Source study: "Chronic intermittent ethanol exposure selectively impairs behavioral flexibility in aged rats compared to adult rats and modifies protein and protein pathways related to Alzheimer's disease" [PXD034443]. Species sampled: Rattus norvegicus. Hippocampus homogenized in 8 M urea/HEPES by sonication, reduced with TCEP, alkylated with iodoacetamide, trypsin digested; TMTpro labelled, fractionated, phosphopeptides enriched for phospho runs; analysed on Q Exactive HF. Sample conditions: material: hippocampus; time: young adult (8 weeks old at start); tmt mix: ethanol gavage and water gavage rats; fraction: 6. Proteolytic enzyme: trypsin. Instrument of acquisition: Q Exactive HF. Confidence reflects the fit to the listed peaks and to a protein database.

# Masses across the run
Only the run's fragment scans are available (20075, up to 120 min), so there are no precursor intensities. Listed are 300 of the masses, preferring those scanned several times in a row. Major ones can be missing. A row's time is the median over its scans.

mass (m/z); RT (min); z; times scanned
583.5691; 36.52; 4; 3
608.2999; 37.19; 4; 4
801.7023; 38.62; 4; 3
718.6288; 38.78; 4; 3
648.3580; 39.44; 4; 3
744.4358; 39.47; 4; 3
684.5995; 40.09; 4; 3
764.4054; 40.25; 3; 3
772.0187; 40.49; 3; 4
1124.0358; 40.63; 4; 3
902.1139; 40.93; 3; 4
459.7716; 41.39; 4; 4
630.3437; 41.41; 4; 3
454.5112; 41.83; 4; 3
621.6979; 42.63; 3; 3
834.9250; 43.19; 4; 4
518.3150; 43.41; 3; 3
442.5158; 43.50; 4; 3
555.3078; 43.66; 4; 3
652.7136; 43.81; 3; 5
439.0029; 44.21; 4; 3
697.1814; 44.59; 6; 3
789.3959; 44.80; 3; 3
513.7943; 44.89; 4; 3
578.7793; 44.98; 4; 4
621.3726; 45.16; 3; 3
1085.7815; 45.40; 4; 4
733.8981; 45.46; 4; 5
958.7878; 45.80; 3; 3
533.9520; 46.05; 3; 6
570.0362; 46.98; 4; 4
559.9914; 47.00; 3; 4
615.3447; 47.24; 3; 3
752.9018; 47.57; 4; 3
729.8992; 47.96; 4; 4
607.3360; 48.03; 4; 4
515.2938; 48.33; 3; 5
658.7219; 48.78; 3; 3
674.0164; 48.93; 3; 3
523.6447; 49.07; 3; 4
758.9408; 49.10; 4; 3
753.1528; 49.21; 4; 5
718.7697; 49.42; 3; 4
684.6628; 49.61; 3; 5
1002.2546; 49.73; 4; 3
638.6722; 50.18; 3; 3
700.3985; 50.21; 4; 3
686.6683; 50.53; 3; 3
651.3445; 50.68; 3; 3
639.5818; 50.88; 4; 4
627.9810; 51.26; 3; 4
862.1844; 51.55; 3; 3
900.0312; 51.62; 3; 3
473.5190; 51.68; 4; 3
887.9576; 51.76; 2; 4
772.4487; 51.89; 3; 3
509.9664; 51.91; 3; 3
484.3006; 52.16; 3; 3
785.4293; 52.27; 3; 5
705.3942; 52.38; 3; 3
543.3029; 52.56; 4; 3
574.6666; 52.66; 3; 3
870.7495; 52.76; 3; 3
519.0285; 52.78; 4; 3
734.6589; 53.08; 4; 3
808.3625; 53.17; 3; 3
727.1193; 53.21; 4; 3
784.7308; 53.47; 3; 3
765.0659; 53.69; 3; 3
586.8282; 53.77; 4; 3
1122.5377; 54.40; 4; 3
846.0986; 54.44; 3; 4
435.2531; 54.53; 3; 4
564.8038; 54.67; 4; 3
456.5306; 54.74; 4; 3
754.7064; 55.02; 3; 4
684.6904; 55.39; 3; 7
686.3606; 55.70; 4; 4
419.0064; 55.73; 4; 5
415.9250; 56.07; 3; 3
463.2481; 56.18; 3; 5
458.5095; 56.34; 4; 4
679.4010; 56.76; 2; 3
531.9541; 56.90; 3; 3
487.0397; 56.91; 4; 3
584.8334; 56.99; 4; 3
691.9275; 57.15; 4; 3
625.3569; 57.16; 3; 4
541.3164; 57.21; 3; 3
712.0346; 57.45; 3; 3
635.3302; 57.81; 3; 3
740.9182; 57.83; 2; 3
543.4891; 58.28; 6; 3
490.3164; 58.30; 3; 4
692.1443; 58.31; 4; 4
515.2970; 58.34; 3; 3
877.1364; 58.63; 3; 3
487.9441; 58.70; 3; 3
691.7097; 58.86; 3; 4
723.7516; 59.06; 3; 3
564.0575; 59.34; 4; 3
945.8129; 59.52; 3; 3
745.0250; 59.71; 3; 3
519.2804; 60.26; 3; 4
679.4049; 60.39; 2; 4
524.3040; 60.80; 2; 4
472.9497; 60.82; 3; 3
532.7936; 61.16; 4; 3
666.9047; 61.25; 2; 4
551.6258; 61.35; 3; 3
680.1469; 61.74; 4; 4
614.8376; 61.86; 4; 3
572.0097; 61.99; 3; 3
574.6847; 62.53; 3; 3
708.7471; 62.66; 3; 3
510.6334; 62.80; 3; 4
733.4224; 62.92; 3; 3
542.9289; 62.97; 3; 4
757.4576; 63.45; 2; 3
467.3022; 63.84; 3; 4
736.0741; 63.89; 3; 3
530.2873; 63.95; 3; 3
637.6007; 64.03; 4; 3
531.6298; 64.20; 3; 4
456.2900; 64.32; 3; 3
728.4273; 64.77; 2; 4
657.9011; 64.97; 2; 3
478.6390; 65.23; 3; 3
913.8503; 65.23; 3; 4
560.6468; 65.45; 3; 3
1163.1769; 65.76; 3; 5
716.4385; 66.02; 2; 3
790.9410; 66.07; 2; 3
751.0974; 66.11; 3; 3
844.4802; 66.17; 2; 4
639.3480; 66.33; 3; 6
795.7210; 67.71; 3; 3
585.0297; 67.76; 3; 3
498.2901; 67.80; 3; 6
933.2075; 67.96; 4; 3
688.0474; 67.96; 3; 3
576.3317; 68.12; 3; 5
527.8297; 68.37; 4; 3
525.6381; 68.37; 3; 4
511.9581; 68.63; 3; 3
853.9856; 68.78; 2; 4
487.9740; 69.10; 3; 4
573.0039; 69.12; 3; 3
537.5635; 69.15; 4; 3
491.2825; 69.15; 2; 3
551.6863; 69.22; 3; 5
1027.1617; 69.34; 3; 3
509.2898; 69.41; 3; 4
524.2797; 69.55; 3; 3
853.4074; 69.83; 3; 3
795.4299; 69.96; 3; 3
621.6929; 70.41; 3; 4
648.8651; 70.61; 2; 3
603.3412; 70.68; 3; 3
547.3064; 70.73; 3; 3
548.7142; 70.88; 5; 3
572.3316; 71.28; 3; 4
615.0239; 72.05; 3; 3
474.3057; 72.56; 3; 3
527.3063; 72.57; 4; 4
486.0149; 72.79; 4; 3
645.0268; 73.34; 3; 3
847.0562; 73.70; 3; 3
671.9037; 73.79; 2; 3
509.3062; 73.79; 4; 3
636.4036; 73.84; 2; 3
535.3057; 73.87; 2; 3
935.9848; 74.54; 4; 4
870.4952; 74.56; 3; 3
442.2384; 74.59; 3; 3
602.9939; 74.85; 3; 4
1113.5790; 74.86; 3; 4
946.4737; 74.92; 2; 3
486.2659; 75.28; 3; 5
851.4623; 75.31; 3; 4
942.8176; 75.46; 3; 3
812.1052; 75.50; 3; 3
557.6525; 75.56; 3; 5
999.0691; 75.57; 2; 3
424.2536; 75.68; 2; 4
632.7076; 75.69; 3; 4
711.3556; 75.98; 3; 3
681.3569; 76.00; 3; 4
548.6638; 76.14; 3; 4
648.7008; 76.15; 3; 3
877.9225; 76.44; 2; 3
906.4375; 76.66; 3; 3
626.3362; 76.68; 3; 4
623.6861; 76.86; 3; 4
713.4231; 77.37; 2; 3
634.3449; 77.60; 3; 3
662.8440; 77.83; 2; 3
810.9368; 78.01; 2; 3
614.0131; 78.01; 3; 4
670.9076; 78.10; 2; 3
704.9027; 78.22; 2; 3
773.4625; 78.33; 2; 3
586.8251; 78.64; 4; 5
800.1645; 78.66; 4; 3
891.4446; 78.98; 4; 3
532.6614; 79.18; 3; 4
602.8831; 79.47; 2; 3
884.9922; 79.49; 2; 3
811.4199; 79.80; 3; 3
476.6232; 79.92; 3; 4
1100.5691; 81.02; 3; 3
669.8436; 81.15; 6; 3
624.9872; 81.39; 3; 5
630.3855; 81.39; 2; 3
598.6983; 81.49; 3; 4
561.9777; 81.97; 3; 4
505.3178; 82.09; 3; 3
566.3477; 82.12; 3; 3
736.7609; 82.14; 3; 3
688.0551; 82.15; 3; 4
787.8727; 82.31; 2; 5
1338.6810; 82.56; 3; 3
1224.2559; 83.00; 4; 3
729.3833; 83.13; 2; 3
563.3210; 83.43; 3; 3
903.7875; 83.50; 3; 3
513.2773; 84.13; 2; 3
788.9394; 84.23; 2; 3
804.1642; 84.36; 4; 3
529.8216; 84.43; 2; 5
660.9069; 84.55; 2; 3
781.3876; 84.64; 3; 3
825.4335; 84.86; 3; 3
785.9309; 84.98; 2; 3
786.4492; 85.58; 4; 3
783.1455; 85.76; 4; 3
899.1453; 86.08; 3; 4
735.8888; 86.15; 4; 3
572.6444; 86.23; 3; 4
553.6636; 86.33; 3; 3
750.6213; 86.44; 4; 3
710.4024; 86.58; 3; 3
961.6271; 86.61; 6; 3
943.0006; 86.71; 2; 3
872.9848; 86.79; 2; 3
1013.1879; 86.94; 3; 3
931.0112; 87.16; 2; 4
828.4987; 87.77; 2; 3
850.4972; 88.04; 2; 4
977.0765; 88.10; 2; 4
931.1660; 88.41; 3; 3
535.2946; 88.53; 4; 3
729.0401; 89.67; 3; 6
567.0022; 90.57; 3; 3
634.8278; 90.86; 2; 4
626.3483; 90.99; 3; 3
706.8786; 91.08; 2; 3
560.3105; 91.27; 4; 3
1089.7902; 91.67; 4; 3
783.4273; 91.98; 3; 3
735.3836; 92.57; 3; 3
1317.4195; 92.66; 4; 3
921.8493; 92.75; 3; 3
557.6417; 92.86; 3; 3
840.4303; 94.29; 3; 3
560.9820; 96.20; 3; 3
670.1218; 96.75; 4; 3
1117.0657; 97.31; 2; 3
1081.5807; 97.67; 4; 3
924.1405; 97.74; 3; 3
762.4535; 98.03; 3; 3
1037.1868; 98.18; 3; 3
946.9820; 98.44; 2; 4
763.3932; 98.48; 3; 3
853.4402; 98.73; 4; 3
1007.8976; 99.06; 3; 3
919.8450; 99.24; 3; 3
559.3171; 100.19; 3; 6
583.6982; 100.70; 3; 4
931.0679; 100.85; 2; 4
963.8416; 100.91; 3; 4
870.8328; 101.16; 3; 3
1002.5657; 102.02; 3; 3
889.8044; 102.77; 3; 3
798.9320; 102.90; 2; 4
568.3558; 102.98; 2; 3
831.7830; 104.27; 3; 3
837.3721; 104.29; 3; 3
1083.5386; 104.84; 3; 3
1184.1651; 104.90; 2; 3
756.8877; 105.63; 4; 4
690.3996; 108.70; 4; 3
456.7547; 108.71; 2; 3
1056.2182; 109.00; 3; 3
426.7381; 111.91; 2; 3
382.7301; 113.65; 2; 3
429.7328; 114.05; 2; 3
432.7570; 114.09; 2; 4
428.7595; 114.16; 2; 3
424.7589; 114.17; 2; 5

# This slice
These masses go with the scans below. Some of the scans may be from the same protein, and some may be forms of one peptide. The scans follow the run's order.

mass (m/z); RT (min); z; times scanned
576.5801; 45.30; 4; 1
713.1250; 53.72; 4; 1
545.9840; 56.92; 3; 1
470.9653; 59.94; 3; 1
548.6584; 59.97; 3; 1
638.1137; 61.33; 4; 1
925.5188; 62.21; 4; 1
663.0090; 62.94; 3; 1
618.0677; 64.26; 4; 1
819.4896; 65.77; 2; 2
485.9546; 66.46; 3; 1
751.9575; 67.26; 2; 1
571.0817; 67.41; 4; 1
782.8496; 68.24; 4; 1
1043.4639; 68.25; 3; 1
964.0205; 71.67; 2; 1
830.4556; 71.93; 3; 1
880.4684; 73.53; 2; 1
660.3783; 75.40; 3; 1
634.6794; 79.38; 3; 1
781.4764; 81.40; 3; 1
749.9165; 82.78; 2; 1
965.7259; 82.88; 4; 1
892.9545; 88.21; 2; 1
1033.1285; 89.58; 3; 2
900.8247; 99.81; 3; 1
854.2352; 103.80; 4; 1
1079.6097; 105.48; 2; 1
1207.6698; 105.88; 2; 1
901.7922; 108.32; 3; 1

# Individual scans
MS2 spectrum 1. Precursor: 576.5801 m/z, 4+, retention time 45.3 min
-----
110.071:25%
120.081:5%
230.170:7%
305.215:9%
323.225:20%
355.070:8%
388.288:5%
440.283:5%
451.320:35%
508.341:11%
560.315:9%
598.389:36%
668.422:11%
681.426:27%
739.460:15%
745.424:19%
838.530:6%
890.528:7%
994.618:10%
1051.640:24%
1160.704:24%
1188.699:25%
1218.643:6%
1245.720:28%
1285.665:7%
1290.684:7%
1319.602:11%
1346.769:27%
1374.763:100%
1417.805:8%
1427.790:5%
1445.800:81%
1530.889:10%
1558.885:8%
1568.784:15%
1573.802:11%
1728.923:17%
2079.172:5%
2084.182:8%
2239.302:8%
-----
Possible sequences:
  [TMTpro]-QK[TMTpro]EGHGEAIM[Oxidation]FK[TMTpro]	99%
Source protein: Protein-arginine deiminase type-2 (Padi2, P20717)
Fragment assignments:
ion	m/z
imm H	110.071
imm F	120.081
intact tag	305.215
y(1)	451.320
y(2)	598.389
y(3)-CH4SO	681.426
y(3)	745.424
b(3)	994.618
b(4)	1051.640
a(5)	1160.704
b(5)	1188.699
b(6)	1245.720
a(7)	1346.769
b(7)	1374.763
a(8)	1417.805
b(8)-H2O	1427.790
b(8)	1445.800
a(9)	1530.889
b(9)	1558.885

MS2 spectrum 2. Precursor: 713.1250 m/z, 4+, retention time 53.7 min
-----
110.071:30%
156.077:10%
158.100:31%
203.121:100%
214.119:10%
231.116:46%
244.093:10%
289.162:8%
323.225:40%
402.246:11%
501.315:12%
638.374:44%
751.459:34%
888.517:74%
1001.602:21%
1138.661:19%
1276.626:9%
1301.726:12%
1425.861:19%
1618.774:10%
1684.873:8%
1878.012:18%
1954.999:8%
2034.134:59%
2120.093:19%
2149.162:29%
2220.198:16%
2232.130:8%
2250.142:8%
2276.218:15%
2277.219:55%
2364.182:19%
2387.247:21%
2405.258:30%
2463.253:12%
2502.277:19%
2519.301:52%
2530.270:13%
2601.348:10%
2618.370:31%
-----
Possible sequences:
  [TMTpro]-MVVNEGADGGQSVYHIHLHVLGGR	90%
Source protein: Adenosine 5'-monophosphoramidase HINT1 (Hint1, P62959)
Fragment assignments:
ion	m/z
imm H	110.071
int. GAD	244.093
y(3)	289.162
y(4)	402.246
y(5)	501.315
y(6)	638.374
y(7)	751.459
y(8)	888.517
y(9)	1001.602
y(10)	1138.661
y(11)	1301.726
y(19)-H2O	1954.999
b(22)	2618.370

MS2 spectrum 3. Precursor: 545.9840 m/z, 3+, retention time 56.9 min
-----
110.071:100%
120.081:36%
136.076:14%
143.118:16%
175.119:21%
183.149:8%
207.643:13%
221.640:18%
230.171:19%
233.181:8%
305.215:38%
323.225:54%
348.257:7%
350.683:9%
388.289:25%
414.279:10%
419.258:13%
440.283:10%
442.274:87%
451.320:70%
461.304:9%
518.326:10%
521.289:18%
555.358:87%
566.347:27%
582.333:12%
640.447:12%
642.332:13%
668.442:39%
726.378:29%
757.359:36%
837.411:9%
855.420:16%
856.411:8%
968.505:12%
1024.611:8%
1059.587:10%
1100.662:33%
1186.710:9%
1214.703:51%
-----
Possible sequences:
  [TMTpro]-HLLLEC[Carbamidomethyl]DK[TMTpro]	99%
Source protein: NACHT and WD repeat domain containing 2 (Nwd2, A0A0G2JZT1)
Fragment assignments:
ion	m/z
imm H	110.071
b(1)++	221.640
intact tag	305.215
a(1)	414.279
b(1)	442.274
y(1)	451.320
b(2)	555.358
y(2)	566.347
a(3)	640.447
b(3)	668.442
y(3)	726.378
y(4)-H2O	837.411
y(4)	855.420
y(5)	968.505

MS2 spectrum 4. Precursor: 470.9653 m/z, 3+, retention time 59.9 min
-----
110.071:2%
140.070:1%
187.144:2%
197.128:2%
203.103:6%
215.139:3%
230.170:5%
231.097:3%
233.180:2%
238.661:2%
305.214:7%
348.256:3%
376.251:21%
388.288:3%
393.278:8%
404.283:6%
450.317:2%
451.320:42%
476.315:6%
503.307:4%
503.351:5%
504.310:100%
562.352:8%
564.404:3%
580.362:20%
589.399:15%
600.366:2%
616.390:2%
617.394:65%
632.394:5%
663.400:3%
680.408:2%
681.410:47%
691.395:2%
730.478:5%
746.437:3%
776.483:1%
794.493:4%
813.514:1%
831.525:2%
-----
Possible sequences:
  [TMTpro]-AQIITEK[TMTpro]	99%
Source protein: Reticulon-4 (Rtn4, Q9JK11)
Fragment assignments:
ion	m/z
int. IT-CO	187.144
int. IT-H2O	197.128
int. TE-CO	203.103
int. IT	215.139
int. TE	231.097
intact tag	305.214
a(1)	348.256
b(1)	376.251
y(1)	451.320
a(2)	476.315
b(2)	504.310
y(2)-H2O	562.352
y(2)	580.362
a(3)	589.399
b(3)-NH3	600.366
b(3)	617.394
y(3)-H2O	663.400
y(3)	681.410
b(4)	730.478
y(4)-H2O	776.483
y(4)	794.493
b(5)-H2O	813.514
b(5)	831.525

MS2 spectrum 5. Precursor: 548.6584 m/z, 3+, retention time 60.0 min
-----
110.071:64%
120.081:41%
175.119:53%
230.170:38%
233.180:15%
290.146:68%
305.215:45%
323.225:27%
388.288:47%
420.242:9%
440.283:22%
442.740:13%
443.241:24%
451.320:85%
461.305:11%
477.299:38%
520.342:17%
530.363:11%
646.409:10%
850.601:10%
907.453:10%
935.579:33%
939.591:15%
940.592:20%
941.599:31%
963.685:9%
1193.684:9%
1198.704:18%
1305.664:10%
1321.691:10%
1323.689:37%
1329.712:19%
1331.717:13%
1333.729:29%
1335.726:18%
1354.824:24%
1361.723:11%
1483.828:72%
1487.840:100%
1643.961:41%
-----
Possible sequences:
  [TMTpro]-K[TMTpro]IIFEDDR	98%
Source protein: Adenosine 5'-monophosphoramidase HINT1 (Hint1, P62959)
Fragment assignments:
ion	m/z
imm F	120.081
y(1)	175.119
y(2)	290.146
intact tag	305.215
b(2)	850.601
y(7)	907.453
b(3)	963.685
b(6)	1354.824
precursor	1643.961

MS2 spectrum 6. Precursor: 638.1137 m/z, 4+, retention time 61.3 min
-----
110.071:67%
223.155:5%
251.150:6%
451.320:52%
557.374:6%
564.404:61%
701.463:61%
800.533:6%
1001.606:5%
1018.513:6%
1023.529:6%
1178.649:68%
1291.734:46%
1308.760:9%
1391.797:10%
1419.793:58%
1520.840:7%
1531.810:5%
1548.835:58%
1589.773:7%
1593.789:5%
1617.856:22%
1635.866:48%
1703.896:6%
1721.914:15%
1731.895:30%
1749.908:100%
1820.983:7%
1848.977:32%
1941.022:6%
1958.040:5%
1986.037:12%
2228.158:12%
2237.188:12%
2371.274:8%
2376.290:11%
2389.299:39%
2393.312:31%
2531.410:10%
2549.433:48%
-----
Possible sequences:
  [TMTpro]-LRPQTYDLQESNVHLK[TMTpro]	99%
Source protein: Septin-8 (Septin8, B0BNF1)
Fragment assignments:
ion	m/z
imm H	110.071
int. HL-CO	223.155
int. HL	251.150
y(1)	451.320
b(2)-NH3	557.374
y(2)	564.404
y(3)	701.463
y(4)	800.533
y(6)	1001.606
b(7)	1178.649
b(8)	1291.734
a(9)	1391.797
b(9)	1419.793
a(10)	1520.840
b(10)-NH3	1531.810
b(10)	1548.835
b(11)-H2O	1617.856
b(11)	1635.866
a(12)	1721.914
b(12)-H2O	1731.895
b(12)	1749.908
a(13)	1820.983
b(13)	1848.977
y(14)-H2O	1958.040
b(14)	1986.037
precursor	2549.433

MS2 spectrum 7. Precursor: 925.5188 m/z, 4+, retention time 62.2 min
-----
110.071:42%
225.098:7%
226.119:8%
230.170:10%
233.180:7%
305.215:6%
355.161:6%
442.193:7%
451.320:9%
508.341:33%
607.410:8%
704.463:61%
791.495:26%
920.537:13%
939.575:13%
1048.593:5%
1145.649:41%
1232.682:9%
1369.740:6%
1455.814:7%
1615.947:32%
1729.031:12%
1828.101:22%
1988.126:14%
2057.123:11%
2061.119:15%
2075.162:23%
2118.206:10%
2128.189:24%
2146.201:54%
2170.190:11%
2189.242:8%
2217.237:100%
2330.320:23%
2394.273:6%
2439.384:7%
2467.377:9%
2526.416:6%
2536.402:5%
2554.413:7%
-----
Possible sequences:
  [TMTpro]-SK[TMTpro]DK[TMTpro]EDLVC[Carbamidomethyl]SAALHSPQESPVGK[TMTpro]	99%
Source protein: Reticulon-4 (Rtn4, Q9JK11)
Fragment assignments:
ion	m/z
imm H	110.071
int. HS	225.098
int. PQ	226.119
intact tag	305.215
int. PQE	355.161
int. SPQE	442.193
y(1)	451.320
y(2)	508.341
y(3)	607.410
y(4)	704.463
y(5)	791.495
y(6)	920.537
b(3)	939.575
y(7)	1048.593
y(8)	1145.649
y(9)	1232.682
y(10)	1369.740
b(6)	1615.947
b(7)	1729.031
b(8)	1828.101
b(9)	1988.126
b(10)	2075.162
a(11)	2118.206
b(11)-H2O	2128.189
b(11)	2146.201
a(12)	2189.242
b(12)	2217.237
b(13)	2330.320
a(14)	2439.384
b(14)	2467.377
a(15)	2526.416
b(15)-H2O	2536.402
b(15)	2554.413

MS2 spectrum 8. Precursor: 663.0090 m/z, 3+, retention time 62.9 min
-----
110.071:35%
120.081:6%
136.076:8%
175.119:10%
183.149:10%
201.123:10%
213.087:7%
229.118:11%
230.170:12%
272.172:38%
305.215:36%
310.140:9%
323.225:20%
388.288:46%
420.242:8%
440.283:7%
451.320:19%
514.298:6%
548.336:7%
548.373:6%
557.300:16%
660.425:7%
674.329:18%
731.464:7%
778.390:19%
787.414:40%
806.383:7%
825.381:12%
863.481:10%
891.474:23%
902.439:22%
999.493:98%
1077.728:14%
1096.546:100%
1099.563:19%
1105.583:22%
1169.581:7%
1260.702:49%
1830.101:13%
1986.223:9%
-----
Possible sequences:
  LDDDK[TMTpro]PPDIC[Carbamidomethyl]LEPR	99%
Source protein: PHD finger protein 24 (Phf24, A0A8I6GMB9)
Fragment assignments:
ion	m/z
y(1)	175.119
a(2)	201.123
int. PD	213.087
b(2)	229.118
y(2)	272.172
intact tag	305.215
int. PPD	310.140
y(4)	514.298
int. DK[TMTpro]	548.336
y(5)	674.329
int. DDDK[TMTpro]	778.390
y(6)	787.414
a(5)	863.481
b(5)	891.474
y(7)	902.439
y(8)	999.493
y(9)	1096.546

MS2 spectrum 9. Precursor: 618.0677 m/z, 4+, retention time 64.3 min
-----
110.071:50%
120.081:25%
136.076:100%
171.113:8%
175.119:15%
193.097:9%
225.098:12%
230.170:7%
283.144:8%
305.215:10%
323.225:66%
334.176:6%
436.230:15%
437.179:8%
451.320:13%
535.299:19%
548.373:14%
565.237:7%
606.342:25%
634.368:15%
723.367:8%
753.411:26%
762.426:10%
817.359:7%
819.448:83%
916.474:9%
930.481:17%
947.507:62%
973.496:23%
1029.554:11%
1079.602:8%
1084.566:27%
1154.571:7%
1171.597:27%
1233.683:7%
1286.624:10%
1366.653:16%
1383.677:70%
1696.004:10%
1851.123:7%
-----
Possible sequences:
  [TMTpro]-LGYFSVDPDSHQGQVVFNR	99%
Source protein: Glutamine--tRNA ligase (Qars1, Q66H61)
Fragment assignments:
ion	m/z
imm H	110.071
imm F	120.081
imm Y	136.076
y(1)	175.119
int. SH	225.098
intact tag	305.215
int. FSV	334.176
y(3)	436.230
int. PDSH	437.179
y(4)	535.299
int. PDSHQ	565.237
y(5)	634.368
y(6)	762.426
y(7)	819.448
y(8)-NH3	930.481
y(8)	947.507
y(9)	1084.566
y(10)-NH3	1154.571
y(10)	1171.597
y(11)	1286.624
y(12)-NH3	1366.653
y(12)	1383.677

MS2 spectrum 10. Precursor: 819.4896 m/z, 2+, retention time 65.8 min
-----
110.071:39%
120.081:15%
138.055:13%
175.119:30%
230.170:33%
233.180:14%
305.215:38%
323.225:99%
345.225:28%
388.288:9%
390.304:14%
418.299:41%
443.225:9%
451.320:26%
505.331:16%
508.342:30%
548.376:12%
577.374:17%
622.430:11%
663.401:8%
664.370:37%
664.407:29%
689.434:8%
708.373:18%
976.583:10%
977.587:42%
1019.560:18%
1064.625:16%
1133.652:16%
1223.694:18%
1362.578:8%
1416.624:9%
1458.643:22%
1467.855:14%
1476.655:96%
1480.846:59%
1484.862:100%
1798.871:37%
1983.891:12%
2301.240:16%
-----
Possible sequences:
  [TMTpro]-LSASPQELGK[TMTpro]	99%
Source protein: Reticulon-4 (Rtn4, Q9JK11)
Fragment assignments:
ion	m/z
intact tag	305.215
a(1)	390.304
b(1)	418.299
y(1)	451.320
b(2)	505.331
y(2)	508.342
a(3)	548.376
b(4)	663.401
y(8)	1133.652

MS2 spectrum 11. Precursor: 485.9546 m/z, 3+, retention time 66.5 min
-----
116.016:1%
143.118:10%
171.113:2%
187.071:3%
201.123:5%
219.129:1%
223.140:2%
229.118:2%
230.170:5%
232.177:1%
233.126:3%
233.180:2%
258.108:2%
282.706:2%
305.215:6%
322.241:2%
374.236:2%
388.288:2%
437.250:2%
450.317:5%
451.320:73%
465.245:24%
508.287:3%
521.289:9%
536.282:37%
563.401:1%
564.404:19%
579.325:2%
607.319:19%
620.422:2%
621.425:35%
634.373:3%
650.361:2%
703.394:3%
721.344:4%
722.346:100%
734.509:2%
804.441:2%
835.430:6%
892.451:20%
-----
Possible sequences:
  [TMTpro]-C[Carbamidomethyl]AADLGLK[TMTpro]	99%
Source protein: Adenosine 5'-monophosphoramidase HINT1 (Hint1, P62959)
Fragment assignments:
ion	m/z
int. LG-CO	143.118
int. LG	171.113
int. AD	187.071
int. DL-CO	201.123
int. DL	229.118
int. AAD	258.108
y(2)++	282.706
intact tag	305.215
a(1)	437.250
y(1)	451.320
b(1)	465.245
a(2)	508.287
b(2)	536.282
y(2)	564.404
a(3)	579.325
b(3)	607.319
y(3)	621.425
b(4)	722.346
y(4)	734.509
b(5)	835.430
b(6)	892.451

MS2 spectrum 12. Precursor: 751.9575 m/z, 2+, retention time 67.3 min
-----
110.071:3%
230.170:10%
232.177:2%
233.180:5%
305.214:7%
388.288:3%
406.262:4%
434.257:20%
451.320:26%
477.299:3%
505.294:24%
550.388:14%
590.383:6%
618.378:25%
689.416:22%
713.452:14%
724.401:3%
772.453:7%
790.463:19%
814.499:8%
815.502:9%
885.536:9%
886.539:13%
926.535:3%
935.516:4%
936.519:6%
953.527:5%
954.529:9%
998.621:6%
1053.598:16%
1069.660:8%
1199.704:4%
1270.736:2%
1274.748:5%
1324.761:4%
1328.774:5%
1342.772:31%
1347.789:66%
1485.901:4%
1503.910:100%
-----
Possible sequences:
  [TMTpro]-EAIATYVK[TMTpro]	99%
Source protein: Similar to SCO cytochrome oxidase deficient homolog 1 (Yeast) (Predicted) (Sco1, A6HFH6)
Fragment assignments:
ion	m/z
intact tag	305.214
a(1)	406.262
b(1)	434.257
y(1)	451.320
a(2)	477.299
b(2)	505.294
y(2)	550.388
a(3)	590.383
b(3)	618.378
b(4)	689.416
y(3)	713.452
b(5)-H2O	772.453
b(5)	790.463
y(4)	814.499
y(5)	885.536
b(6)-H2O	935.516
b(6)	953.527
y(6)	998.621
y(7)	1069.660

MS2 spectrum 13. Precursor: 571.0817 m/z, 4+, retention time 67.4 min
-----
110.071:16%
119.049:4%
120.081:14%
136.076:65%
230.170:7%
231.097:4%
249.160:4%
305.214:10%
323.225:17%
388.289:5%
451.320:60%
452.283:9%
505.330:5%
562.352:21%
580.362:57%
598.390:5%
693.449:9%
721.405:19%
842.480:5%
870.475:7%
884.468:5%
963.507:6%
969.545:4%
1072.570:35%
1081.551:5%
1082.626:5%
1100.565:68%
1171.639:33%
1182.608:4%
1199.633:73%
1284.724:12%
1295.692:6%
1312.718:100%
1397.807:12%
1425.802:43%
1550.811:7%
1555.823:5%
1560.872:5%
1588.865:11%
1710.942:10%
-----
Possible sequences:
  [TMTpro]-TEVNTNHVLIYIEK[TMTpro]	99%
Source protein: Alpha-1-macroglobulin (A1m, Q63041)
Fragment assignments:
ion	m/z
imm H	110.071
imm Y	136.076
intact tag	305.214
y(1)	451.320
y(2)-H2O	562.352
y(2)	580.362
y(3)	693.449
b(12)-H2O++	842.480
b(6)	963.507
a(7)	1072.570
b(7)	1100.565
a(8)	1171.639
b(8)-NH3	1182.608
b(8)	1199.633
a(9)	1284.724
b(9)-NH3	1295.692
b(9)	1312.718
a(10)	1397.807
b(10)	1425.802
a(11)	1560.872
b(11)	1588.865

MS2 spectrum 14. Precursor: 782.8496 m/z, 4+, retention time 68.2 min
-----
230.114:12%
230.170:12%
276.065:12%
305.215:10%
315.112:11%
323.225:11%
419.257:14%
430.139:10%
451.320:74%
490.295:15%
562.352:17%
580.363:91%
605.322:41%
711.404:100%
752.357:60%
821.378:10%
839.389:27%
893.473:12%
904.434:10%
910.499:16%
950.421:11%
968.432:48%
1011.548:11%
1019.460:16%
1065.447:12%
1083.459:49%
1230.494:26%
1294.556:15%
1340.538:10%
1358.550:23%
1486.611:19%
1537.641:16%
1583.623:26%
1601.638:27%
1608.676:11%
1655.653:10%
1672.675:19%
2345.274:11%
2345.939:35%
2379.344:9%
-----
Possible sequences:
  [TMTpro]-NADM[Oxidation]SEDM[Oxidation]QQDAVDC[Carbamidomethyl]ATQAMEK[TMTpro]	99%
Source protein: Dynein light chain 2, cytoplasmic (Dynll2, Q78P75)
Fragment assignments:
ion	m/z
int. TQ	230.114
int. DC[Carbamidomethyl]	276.065
intact tag	305.215
b(1)	419.257
y(1)	451.320
b(2)	490.295
y(2)-H2O	562.352
y(2)	580.363
b(3)	605.322
y(3)	711.404
b(4)	752.357
b(5)-H2O	821.378
b(5)	839.389
y(5)-NH3	893.473
b(6)-CH4SO	904.434
y(5)	910.499
b(6)-H2O	950.421
b(6)	968.432
y(6)	1011.548
b(7)-CH4SO	1019.460
b(7)-H2O	1065.447
b(7)	1083.459
b(8)	1230.494
b(9)-CH4SO	1294.556
b(9)-H2O	1340.538
b(9)	1358.550
b(10)	1486.611
b(11)-CH4SO	1537.641
b(11)-H2O	1583.623
b(11)	1601.638
b(12)-CH4SO	1608.676
b(12)-NH3	1655.653
b(12)	1672.675

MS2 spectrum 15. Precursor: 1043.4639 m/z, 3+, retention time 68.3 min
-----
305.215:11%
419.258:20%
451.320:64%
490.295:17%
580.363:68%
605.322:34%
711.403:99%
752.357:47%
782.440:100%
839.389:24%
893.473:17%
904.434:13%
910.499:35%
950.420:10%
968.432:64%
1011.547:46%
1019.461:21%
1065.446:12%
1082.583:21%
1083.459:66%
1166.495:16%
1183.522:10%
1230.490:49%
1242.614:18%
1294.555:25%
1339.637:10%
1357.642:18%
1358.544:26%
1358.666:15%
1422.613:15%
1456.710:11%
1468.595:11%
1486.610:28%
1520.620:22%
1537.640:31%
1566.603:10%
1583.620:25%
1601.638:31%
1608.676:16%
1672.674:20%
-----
Same neutral mass as scan 14, in a different charge state and at about the same time. The peaks in common include scan 14's b(10), b(11), b(12), y(1), y(2), y(3), y(5) and y(6).
Possible sequences:
  [TMTpro]-NADM[Oxidation]SEDM[Oxidation]QQDAVDC[Carbamidomethyl]ATQAMEK[TMTpro]	99%
Source protein: Dynein light chain 2, cytoplasmic (Dynll2, Q78P75)
Fragment assignments:
ion	m/z
intact tag	305.215
b(1)	419.258
y(1)	451.320
b(2)	490.295
y(2)	580.363
b(3)	605.322
y(3)	711.403
b(4)	752.357
y(4)	782.440
b(5)	839.389
y(5)-NH3	893.473
b(6)-CH4SO	904.434
y(5)	910.499
b(6)-H2O	950.420
b(6)	968.432
y(6)	1011.547
b(7)-CH4SO	1019.461
b(7)-H2O	1065.446
y(7)	1082.583
b(7)	1083.459
b(8)-CH4SO	1166.495
b(8)	1230.490
y(8)	1242.614
b(9)-CH4SO	1294.555
y(9)-H2O	1339.637
y(9)	1357.642
b(9)	1358.544
b(10)-CH4SO	1422.613
y(10)	1456.710
b(10)-H2O	1468.595
b(10)	1486.610
b(11)-CH4SO	1537.640
b(11)-H2O	1583.620
b(11)	1601.638
b(12)-CH4SO	1608.676
b(12)	1672.674

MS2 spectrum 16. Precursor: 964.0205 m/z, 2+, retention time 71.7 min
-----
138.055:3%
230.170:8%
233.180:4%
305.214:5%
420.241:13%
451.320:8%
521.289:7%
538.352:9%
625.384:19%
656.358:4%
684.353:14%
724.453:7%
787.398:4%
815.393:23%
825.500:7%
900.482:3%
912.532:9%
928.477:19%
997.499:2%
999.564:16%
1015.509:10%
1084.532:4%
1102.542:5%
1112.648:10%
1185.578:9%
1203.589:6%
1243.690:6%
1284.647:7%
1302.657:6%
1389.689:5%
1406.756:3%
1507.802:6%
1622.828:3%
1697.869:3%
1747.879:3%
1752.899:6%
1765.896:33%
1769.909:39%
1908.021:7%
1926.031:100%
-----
Possible sequences:
  [TMTpro]-DTYMLSSTVSSK[TMTpro]	99%
Source protein: Phosphoglucomutase 2 (Pgm2, F7FLB2)
Fragment assignments:
ion	m/z
intact tag	305.214
b(1)	420.241
y(1)	451.320
b(2)	521.289
y(2)	538.352
y(3)	625.384
a(3)	656.358
b(3)	684.353
y(4)	724.453
a(4)	787.398
b(4)	815.393
y(5)	825.500
a(5)	900.482
y(6)	912.532
b(5)	928.477
b(6)-H2O	997.499
y(7)	999.564
b(6)	1015.509
b(7)-H2O	1084.532
b(7)	1102.542
y(8)	1112.648
b(8)-H2O	1185.578
b(8)	1203.589
y(9)	1243.690
b(9)-H2O	1284.647
b(9)	1302.657
b(10)	1389.689
y(10)	1406.756
y(11)	1507.802

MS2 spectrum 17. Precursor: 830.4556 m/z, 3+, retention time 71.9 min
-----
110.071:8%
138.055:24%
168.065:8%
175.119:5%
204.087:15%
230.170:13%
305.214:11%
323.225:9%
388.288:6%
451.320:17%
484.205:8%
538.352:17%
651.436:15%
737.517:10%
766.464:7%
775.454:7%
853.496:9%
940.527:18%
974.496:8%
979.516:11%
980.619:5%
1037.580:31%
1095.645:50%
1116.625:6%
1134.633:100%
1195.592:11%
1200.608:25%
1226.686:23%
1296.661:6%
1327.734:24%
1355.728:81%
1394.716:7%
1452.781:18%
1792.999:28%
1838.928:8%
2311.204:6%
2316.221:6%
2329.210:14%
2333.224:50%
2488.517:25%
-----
Possible sequences:
  [TMTpro]-K[TMTpro]GWDMEPPSSDLSK[TMTpro]	99%
Source protein: RING-type E3 ubiquitin transferase (Dzip3, D4A1V8)
Fragment assignments:
ion	m/z
intact tag	305.214
y(1)	451.320
int. PPSSD	484.205
y(2)	538.352
y(3)	651.436
b(1)	737.517
y(4)	766.464
y(5)	853.496
y(6)	940.527
b(3)	980.619
y(7)	1037.580
b(4)	1095.645
y(8)-H2O	1116.625
y(8)	1134.633
b(5)	1226.686
a(6)	1327.734
b(6)	1355.728
y(10)	1394.716
b(7)	1452.781
b(11)	1838.928

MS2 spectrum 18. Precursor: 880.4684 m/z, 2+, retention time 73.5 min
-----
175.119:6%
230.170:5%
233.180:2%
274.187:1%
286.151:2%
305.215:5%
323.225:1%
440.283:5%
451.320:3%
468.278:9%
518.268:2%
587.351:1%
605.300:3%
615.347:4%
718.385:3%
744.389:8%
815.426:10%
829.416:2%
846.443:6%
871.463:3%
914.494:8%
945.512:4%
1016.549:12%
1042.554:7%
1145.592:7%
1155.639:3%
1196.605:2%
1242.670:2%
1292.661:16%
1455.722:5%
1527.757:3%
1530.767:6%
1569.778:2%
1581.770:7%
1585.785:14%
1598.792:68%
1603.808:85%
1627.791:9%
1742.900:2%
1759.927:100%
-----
Possible sequences:
  [TMTpro]-YFEAVQLSSQQR	99%
Source protein: E3 ubiquitin-protein ligase (Ubr1, D5MTG9)
Fragment assignments:
ion	m/z
y(1)	175.119
y(2)-NH3	286.151
intact tag	305.215
a(1)	440.283
b(1)	468.278
y(4)	518.268
a(2)	587.351
y(5)	605.300
b(2)	615.347
y(6)	718.385
b(3)	744.389
b(4)	815.426
y(7)-NH3	829.416
y(7)	846.443
precursor-H2O++	871.463
b(5)	914.494
y(8)	945.512
y(9)	1016.549
b(6)	1042.554
y(10)	1145.592
b(7)	1155.639
b(8)	1242.670
y(11)	1292.661
precursor	1759.927

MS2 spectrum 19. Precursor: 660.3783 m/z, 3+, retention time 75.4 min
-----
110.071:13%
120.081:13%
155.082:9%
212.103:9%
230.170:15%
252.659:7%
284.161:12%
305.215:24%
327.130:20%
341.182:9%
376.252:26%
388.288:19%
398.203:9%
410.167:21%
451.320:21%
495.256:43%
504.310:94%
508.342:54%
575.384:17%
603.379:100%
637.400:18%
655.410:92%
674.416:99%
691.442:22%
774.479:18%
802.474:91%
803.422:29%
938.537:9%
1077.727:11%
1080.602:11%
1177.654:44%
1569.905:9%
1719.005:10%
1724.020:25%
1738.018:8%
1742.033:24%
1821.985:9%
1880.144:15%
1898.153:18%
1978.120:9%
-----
Possible sequences:
  [TMTpro]-AQVAQPGGDT[Dehydrated]IFGK[TMTpro]	45%
  [TMTpro]-AQVAQPGGD[Dehydrated]TIFGK[TMTpro]	35%
Source protein: Adenosine 5'-monophosphoramidase HINT1 (Hint1, P62959)
Fragment assignments (first sequence):
ion	m/z
imm F	120.081
int. PG	155.082
int. PGG	212.103
intact tag	305.215
int. PGGD	327.130
b(1)	376.252
int. PGGDT[Dehydrated]	410.167
y(1)	451.320
b(2)	504.310
y(2)	508.342
a(3)	575.384
b(3)	603.379
y(3)-H2O	637.400
y(3)	655.410
b(4)	674.416
a(5)	774.479
b(5)	802.474
b(7)-H2O	938.537
y(8)	1080.602
y(9)	1177.654

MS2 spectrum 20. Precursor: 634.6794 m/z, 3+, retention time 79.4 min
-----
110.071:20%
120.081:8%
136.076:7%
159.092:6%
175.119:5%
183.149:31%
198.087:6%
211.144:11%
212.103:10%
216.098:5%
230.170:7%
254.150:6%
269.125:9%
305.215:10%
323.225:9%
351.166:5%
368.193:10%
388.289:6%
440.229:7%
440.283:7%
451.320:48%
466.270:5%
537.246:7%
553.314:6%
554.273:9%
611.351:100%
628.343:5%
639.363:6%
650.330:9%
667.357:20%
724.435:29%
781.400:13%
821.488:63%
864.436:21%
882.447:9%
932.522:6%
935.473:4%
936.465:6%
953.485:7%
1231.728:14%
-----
Possible sequences:
  NPGVWLNTAQPLC[Carbamidomethyl]K[TMTpro]	99%
Source protein: Methyl-CpG binding domain protein 3 (Mbd3, F7EY92)
Fragment assignments:
ion	m/z
imm W	159.092
int. PL-CO	183.149
int. NT-H2O	198.087
int. PL	211.144
b(2)	212.103
int. NT	216.098
int. PGV	254.150
b(3)	269.125
intact tag	305.215
b(4)-NH3	351.166
b(4)	368.193
int. PGVW	440.229
y(1)	451.320
b(5)-NH3	537.246
int. PGVWL	553.314
b(5)	554.273
y(2)	611.351
a(6)	639.363
b(6)-NH3	650.330
b(6)	667.357
y(3)	724.435
b(7)	781.400
y(4)	821.488
b(8)-H2O	864.436
b(8)	882.447
y(5)-NH3	932.522
b(9)-H2O	935.473
b(9)-NH3	936.465
b(9)	953.485

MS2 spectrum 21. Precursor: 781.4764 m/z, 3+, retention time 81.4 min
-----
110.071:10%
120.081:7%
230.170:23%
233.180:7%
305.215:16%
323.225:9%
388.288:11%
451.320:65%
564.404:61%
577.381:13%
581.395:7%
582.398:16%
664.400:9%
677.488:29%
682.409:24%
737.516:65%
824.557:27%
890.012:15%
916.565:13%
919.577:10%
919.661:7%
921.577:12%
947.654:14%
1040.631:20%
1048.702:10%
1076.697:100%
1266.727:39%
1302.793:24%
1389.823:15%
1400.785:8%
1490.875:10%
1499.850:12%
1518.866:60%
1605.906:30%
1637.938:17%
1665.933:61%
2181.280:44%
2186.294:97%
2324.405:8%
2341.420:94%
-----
Possible sequences:
  [TMTpro]-K[TMTpro]PLEPESEFIIK[TMTpro]	99%
Source protein: Cadherin-12 (Cdh12, F1M1A2)
Fragment assignments:
ion	m/z
imm F	120.081
intact tag	305.215
y(1)	451.320
y(2)	564.404
y(3)	677.488
b(1)	737.516
y(4)	824.557
b(10)++	890.012
a(3)	919.661
b(3)	947.654
y(6)	1040.631
a(4)	1048.702
b(4)	1076.697
y(8)	1266.727
b(6)	1302.793
b(7)	1389.823
a(8)	1490.875
b(8)	1518.866
y(11)	1605.906
a(9)	1637.938
b(9)	1665.933

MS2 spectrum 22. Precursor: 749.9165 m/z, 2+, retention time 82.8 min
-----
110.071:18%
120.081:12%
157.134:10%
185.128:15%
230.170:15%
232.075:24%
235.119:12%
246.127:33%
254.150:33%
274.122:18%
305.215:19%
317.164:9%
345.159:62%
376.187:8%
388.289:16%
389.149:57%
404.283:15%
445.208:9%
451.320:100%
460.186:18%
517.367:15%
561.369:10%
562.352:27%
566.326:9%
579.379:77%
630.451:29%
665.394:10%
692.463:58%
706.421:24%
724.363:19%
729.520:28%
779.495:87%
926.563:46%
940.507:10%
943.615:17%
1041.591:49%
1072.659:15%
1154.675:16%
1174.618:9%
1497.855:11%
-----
Possible sequences:
  IAC[Carbamidomethyl]LDFSLQK[TMTpro]	99%
Source protein: T-complex protein 1 subunit alpha (Tcp1, P28480)
Fragment assignments:
ion	m/z
imm F	120.081
a(2)	157.134
b(2)	185.128
int. AC[Carbamidomethyl]	232.075
int. C[Carbamidomethyl]L-CO	246.127
int. C[Carbamidomethyl]L	274.122
intact tag	305.215
a(3)	317.164
b(3)	345.159
int. LDF	376.187
int. C[Carbamidomethyl]LD	389.149
y(1)	451.320
int. AC[Carbamidomethyl]LD	460.186
y(2)-H2O	561.369
y(2)-NH3	562.352
y(2)	579.379
y(3)	692.463
y(4)	779.495
y(5)	926.563
y(6)	1041.591
y(7)	1154.675

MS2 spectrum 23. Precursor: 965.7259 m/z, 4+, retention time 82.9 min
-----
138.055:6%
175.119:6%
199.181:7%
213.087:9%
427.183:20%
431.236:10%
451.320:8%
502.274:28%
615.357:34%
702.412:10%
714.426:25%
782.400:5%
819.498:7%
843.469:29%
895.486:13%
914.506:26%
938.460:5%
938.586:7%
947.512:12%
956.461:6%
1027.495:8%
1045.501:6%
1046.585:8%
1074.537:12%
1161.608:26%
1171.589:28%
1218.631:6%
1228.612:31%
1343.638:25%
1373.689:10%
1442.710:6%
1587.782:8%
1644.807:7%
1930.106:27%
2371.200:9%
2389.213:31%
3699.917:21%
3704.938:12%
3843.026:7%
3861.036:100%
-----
Possible sequences:
  LLEDSSLDTAPDVDPGK[TMTpro]DSSAVDGPC[Carbamidomethyl]AEVLAQQR	90%
Source protein: RAS protein activator like 1 (Rasal1, D3ZHY9)
Fragment assignments:
ion	m/z
y(1)	175.119
a(2)	199.181
int. PD	213.087
int. PDVD	427.183
y(3)	431.236
y(4)	502.274
y(5)	615.357
int. DPGK[TMTpro]	702.412
y(6)	714.426
y(7)	843.469
y(8)	914.506
b(9)-H2O	956.461
b(10)-H2O	1027.495
b(10)	1045.501
y(9)	1074.537
y(10)	1171.589
y(11)	1228.612
y(12)	1343.638
y(13)	1442.710
y(20)-H2O	2371.200
y(20)	2389.213

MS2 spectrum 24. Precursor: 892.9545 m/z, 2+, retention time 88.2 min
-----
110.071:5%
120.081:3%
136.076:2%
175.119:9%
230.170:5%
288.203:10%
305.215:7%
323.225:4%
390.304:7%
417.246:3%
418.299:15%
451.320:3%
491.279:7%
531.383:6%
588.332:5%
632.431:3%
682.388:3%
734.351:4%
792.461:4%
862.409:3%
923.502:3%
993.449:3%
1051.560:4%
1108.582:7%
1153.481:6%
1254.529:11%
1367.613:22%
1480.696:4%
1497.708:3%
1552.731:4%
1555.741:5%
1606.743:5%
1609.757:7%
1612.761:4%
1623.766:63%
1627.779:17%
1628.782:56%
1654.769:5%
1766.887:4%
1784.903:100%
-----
Possible sequences:
  [TMTpro]-ILTC[Carbamidomethyl]MQGMEEIR	99%
Source protein: E3 ubiquitin-protein ligase (Ubr1, D5MTG9)
Fragment assignments:
ion	m/z
y(1)	175.119
y(2)	288.203
intact tag	305.215
a(1)	390.304
y(3)	417.246
b(1)	418.299
b(2)	531.383
b(3)	632.431
y(6)	734.351
b(4)	792.461
y(7)	862.409
b(5)	923.502
y(8)	993.449
b(6)	1051.560
b(7)	1108.582
y(9)	1153.481
y(10)	1254.529
y(11)	1367.613
b(10)	1497.708
precursor	1784.903

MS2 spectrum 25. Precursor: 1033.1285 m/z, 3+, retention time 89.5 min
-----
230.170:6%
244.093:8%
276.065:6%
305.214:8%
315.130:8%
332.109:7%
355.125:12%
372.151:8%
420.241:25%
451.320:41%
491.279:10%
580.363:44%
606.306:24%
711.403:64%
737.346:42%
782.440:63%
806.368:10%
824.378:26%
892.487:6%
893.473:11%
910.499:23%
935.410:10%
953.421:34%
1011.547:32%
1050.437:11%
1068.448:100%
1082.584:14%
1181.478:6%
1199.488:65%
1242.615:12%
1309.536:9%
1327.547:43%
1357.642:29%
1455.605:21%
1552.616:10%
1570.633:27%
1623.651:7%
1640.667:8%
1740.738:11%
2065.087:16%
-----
Against scan 14, this peptide measures about 31.01 Da lighter. Recurring here: that scan's y(1), y(2), y(3), y(5) and y(6). Moved by the same mass: that scan's b(8) to 1199.488, b(9) to 1327.547, b(10) to 1455.605, b(11) to 1570.633.
Possible sequences:
  [TMTpro]-N[Deamidated]ADMSEDMQQDAVDC[Carbamidomethyl]ATQAMEK[TMTpro]	99%
Source protein: Dynein light chain 2, cytoplasmic (Dynll2, Q78P75)
Fragment assignments:
ion	m/z
int. QD	244.093
int. DC[Carbamidomethyl]	276.065
intact tag	305.214
int. QDA	315.130
int. SED	332.109
int. QQD	372.151
b(1)	420.241
y(1)	451.320
b(2)	491.279
y(2)	580.363
b(3)	606.306
y(3)	711.403
b(4)	737.346
y(4)	782.440
b(5)-H2O	806.368
b(5)	824.378
y(5)-H2O	892.487
y(5)-NH3	893.473
y(5)	910.499
b(6)-H2O	935.410
b(6)	953.421
y(6)	1011.547
b(7)-H2O	1050.437
b(7)	1068.448
y(7)	1082.584
b(8)-H2O	1181.478
b(8)	1199.488
y(8)	1242.615
b(9)-H2O	1309.536
b(9)	1327.547
y(9)	1357.642
b(10)	1455.605
b(11)-H2O	1552.616
b(11)	1570.633
b(12)-H2O	1623.651
b(13)	1740.738

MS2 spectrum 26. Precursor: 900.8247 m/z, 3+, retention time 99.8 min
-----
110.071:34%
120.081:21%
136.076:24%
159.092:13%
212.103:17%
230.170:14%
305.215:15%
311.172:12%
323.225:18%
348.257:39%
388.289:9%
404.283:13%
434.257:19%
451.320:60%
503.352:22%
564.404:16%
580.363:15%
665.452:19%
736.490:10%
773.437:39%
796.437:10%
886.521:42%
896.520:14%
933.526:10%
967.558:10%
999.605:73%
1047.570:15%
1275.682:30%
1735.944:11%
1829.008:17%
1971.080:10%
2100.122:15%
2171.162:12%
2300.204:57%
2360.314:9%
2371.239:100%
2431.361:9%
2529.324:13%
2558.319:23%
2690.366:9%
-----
Possible sequences:
  [TMTpro]-EPIEILPNVC[Carbamidomethyl]YTAC[Carbamidomethyl]ATLK[TMTpro]	99%
Source protein: BTB (POZ) domain containing 1 (Btbd1, Q5RKI2)
Fragment assignments:
ion	m/z
imm Y	136.076
intact tag	305.215
int. PNV	311.172
b(1)	434.257
y(1)	451.320
y(2)	564.404
y(3)	665.452
y(4)	736.490
b(4)	773.437
b(5)	886.521
y(5)	896.520
y(6)	967.558
b(6)	999.605

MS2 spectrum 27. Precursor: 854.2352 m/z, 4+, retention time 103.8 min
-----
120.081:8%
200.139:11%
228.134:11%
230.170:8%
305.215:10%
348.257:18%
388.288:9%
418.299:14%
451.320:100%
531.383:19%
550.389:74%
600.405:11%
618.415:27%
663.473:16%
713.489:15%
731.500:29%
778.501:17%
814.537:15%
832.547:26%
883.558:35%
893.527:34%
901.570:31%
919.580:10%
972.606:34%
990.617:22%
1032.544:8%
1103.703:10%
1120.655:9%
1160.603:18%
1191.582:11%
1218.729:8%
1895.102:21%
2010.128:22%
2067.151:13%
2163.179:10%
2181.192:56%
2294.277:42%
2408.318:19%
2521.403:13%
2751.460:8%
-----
Possible sequences:
  [TMTpro]-LISLTSALDEN[Deamidated]K[TMTpro]DGNINIDDLVK[TMTpro]	55%
  [TMTpro]-LISLTSALDENK[TMTpro]DGN[Deamidated]INIDDLVK[TMTpro]	40%
Source protein: Mitochondrial proton/calcium exchanger protein (Letm1, Q5XIN6)
Fragment assignments (first sequence):
ion	m/z
int. NI-CO	200.139
int. NI	228.134
intact tag	305.215
b(1)	418.299
y(1)	451.320
b(2)	531.383
y(2)	550.389
b(3)-H2O	600.405
b(3)	618.415
y(3)	663.473
b(4)-H2O	713.489
b(4)	731.500
y(4)	778.501
b(5)-H2O	814.537
b(5)	832.547
y(5)	893.527
b(6)-H2O	901.570
b(6)	919.580
b(7)-H2O	972.606
b(7)	990.617
b(8)	1103.703
y(7)	1120.655
b(9)	1218.729
b(12)	1895.102
b(13)	2010.128
b(14)	2067.151
b(15)-H2O	2163.179
b(15)	2181.192
b(16)	2294.277
b(17)	2408.318
b(18)	2521.403
b(20)	2751.460

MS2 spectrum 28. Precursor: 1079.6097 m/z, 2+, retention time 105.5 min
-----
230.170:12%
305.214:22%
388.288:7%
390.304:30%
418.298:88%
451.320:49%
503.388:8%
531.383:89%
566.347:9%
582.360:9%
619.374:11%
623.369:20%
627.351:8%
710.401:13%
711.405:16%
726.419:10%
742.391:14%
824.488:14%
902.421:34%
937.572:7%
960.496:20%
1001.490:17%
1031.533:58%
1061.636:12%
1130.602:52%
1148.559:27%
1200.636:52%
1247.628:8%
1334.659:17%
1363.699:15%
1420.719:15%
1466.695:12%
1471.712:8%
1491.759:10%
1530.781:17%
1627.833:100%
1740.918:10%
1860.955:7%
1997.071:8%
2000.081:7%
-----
Possible sequences:
  [TMTpro]-ILPPVSVFVC[Carbamidomethyl]C[Carbamidomethyl]MK[TMTpro]	99%
Source protein: Protein-arginine deiminase type-2 (Padi2, P20717)
Fragment assignments:
ion	m/z
intact tag	305.214
a(1)	390.304
b(1)	418.298
y(1)	451.320
a(2)	503.388
b(2)	531.383
y(2)	582.360
int. PPVSVF	627.351
y(3)	742.391
y(4)	902.421
y(5)	1001.490
y(6)	1148.559
y(7)	1247.628
y(8)	1334.659
y(10)	1530.781
y(11)	1627.833
y(12)	1740.918

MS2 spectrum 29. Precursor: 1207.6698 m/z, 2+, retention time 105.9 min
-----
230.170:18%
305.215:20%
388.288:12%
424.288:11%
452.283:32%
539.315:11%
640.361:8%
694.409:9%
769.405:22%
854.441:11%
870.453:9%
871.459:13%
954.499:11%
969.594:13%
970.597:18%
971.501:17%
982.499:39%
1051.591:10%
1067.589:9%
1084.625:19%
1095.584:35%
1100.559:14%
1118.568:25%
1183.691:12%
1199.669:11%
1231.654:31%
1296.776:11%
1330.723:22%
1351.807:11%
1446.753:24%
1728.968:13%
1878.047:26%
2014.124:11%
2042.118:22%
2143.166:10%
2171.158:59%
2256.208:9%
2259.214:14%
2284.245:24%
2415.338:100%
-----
Possible sequences:
  [TMTpro]-FSTETTFLVDK[TMTpro]YEIL	99%
Source protein: Coatomer subunit delta (Arcn1, Q66H80)
Fragment assignments:
ion	m/z
intact tag	305.215
a(1)	424.288
b(1)	452.283
b(2)	539.315
b(3)	640.361
b(4)	769.405
b(5)	870.453
y(5)	969.594
b(6)	971.501
y(6)-NH3	1067.589
y(6)	1084.625
b(7)-H2O	1100.559
b(7)	1118.568
y(7)	1183.691
b(8)	1231.654
y(8)	1296.776
b(9)	1330.723
b(11)	1878.047

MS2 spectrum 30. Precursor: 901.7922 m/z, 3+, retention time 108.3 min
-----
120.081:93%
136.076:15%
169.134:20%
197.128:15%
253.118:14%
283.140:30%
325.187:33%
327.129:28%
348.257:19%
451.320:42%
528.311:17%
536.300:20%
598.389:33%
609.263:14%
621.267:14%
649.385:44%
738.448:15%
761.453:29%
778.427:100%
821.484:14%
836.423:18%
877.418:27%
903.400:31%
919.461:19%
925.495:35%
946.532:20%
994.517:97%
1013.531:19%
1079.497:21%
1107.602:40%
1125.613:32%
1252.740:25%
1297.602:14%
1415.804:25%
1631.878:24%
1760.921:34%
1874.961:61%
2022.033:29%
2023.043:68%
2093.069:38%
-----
Possible sequences:
  [TMTpro]-SGSLEFSIPGQPNDFFPVQVSF	90%
Source protein: Coatomer subunit delta (Arcn1, Q66H80)
Fragment assignments:
ion	m/z
imm F	120.081
y(2)	253.118
int. PGQ	283.140
int. PVQ	325.187
int. PND	327.129
b(3)	536.300
int. PGQPND	609.263
int. PNDFF	621.267
b(4)	649.385
b(5)	778.427
b(6)	925.495
b(7)-H2O	994.517
b(8)-H2O	1107.602
b(8)	1125.613

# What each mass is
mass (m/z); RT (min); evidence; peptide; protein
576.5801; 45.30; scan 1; [TMTpro]-QK[TMTpro]EGHGEAIM[Oxidation]FK[TMTpro]; Padi2
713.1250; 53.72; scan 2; [TMTpro]-MVVNEGADGGQSVYHIHLHVLGGR; Hint1
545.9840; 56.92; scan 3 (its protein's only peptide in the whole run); [TMTpro]-HLLLEC[Carbamidomethyl]DK[TMTpro]; Nwd2 (rests on one peptide)
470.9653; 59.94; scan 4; [TMTpro]-AQIITEK[TMTpro]; Rtn4
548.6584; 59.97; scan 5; [TMTpro]-K[TMTpro]IIFEDDR; Hint1
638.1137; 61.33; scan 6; [TMTpro]-LRPQTYDLQESNVHLK[TMTpro]; Septin8
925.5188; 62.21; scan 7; [TMTpro]-SK[TMTpro]DK[TMTpro]EDLVC[Carbamidomethyl]SAALHSPQESPVGK[TMTpro]; Rtn4
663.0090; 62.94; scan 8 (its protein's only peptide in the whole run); LDDDK[TMTpro]PPDIC[Carbamidomethyl]LEPR; Phf24 (rests on one peptide)
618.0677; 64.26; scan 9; [TMTpro]-LGYFSVDPDSHQGQVVFNR; Qars1
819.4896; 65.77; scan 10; [TMTpro]-LSASPQELGK[TMTpro]; Rtn4
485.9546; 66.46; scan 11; [TMTpro]-C[Carbamidomethyl]AADLGLK[TMTpro]; Hint1
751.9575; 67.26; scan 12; [TMTpro]-EAIATYVK[TMTpro]; Sco1
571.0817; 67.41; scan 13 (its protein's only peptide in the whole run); [TMTpro]-TEVNTNHVLIYIEK[TMTpro]; A1m (rests on one peptide)
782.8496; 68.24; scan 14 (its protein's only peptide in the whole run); [TMTpro]-NADM[Oxidation]SEDM[Oxidation]QQDAVDC[Carbamidomethyl]ATQAMEK[TMTpro]; Dynll2 (rests on one peptide)
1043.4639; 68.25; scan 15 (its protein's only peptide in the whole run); [TMTpro]-NADM[Oxidation]SEDM[Oxidation]QQDAVDC[Carbamidomethyl]ATQAMEK[TMTpro]; Dynll2 (rests on one peptide)
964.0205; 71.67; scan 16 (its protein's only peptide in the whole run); [TMTpro]-DTYMLSSTVSSK[TMTpro]; Pgm2 (rests on one peptide)
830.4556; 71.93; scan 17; [TMTpro]-K[TMTpro]GWDMEPPSSDLSK[TMTpro]; Dzip3
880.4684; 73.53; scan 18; [TMTpro]-YFEAVQLSSQQR; Ubr1
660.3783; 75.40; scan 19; [TMTpro]-AQVAQPGGDT[Dehydrated]IFGK[TMTpro] (site uncertain); Hint1
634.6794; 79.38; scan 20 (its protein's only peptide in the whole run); NPGVWLNTAQPLC[Carbamidomethyl]K[TMTpro]; Mbd3 (rests on one peptide)
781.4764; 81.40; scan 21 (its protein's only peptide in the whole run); [TMTpro]-K[TMTpro]PLEPESEFIIK[TMTpro]; Cdh12 (rests on one peptide)
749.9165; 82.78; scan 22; IAC[Carbamidomethyl]LDFSLQK[TMTpro]; Tcp1
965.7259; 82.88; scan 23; LLEDSSLDTAPDVDPGK[TMTpro]DSSAVDGPC[Carbamidomethyl]AEVLAQQR; Rasal1
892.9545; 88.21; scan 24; [TMTpro]-ILTC[Carbamidomethyl]MQGMEEIR; Ubr1
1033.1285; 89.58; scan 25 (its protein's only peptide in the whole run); [TMTpro]-N[Deamidated]ADMSEDMQQDAVDC[Carbamidomethyl]ATQAMEK[TMTpro]; Dynll2 (rests on one peptide)
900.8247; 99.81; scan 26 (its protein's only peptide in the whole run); [TMTpro]-EPIEILPNVC[Carbamidomethyl]YTAC[Carbamidomethyl]ATLK[TMTpro]; Btbd1 (rests on one peptide)
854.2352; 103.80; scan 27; [TMTpro]-LISLTSALDEN[Deamidated]K[TMTpro]DGNINIDDLVK[TMTpro] (site uncertain); Letm1
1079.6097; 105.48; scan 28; [TMTpro]-ILPPVSVFVC[Carbamidomethyl]C[Carbamidomethyl]MK[TMTpro]; Padi2
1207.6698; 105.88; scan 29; [TMTpro]-FSTETTFLVDK[TMTpro]YEIL; Arcn1
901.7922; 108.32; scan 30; [TMTpro]-SGSLEFSIPGQPNDFFPVQVSF; Arcn1

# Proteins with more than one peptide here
- Scans 1 and 28: 2 peptides of Protein-arginine deiminase type-2 (Padi2, P20717). These scans cover residues 303-315 and 505-516 of its 665 residues.
- Scans 2, 5, 11 and 19: 4 peptides of Adenosine 5'-monophosphoramidase HINT1 (Hint1, P62959). These scans cover residues 8-21, 30-37, 84-91 and 96-119 of its 126 residues.
- Scans 4, 7 and 10: 3 peptides of Reticulon-4 (Rtn4, Q9JK11). These scans cover residues 315-337, 480-486 and 763-772 of its 1163 residues.
- Scans 18 and 24: 2 peptides of E3 ubiquitin-protein ligase (Ubr1, D5MTG9). These scans cover residues 508-519 and 1174-1185 of its 1757 residues.
- Scans 29 and 30: 2 peptides of Coatomer subunit delta (Arcn1, Q66H80). These scans cover residues 451-472 and 497-511 of its 511 residues.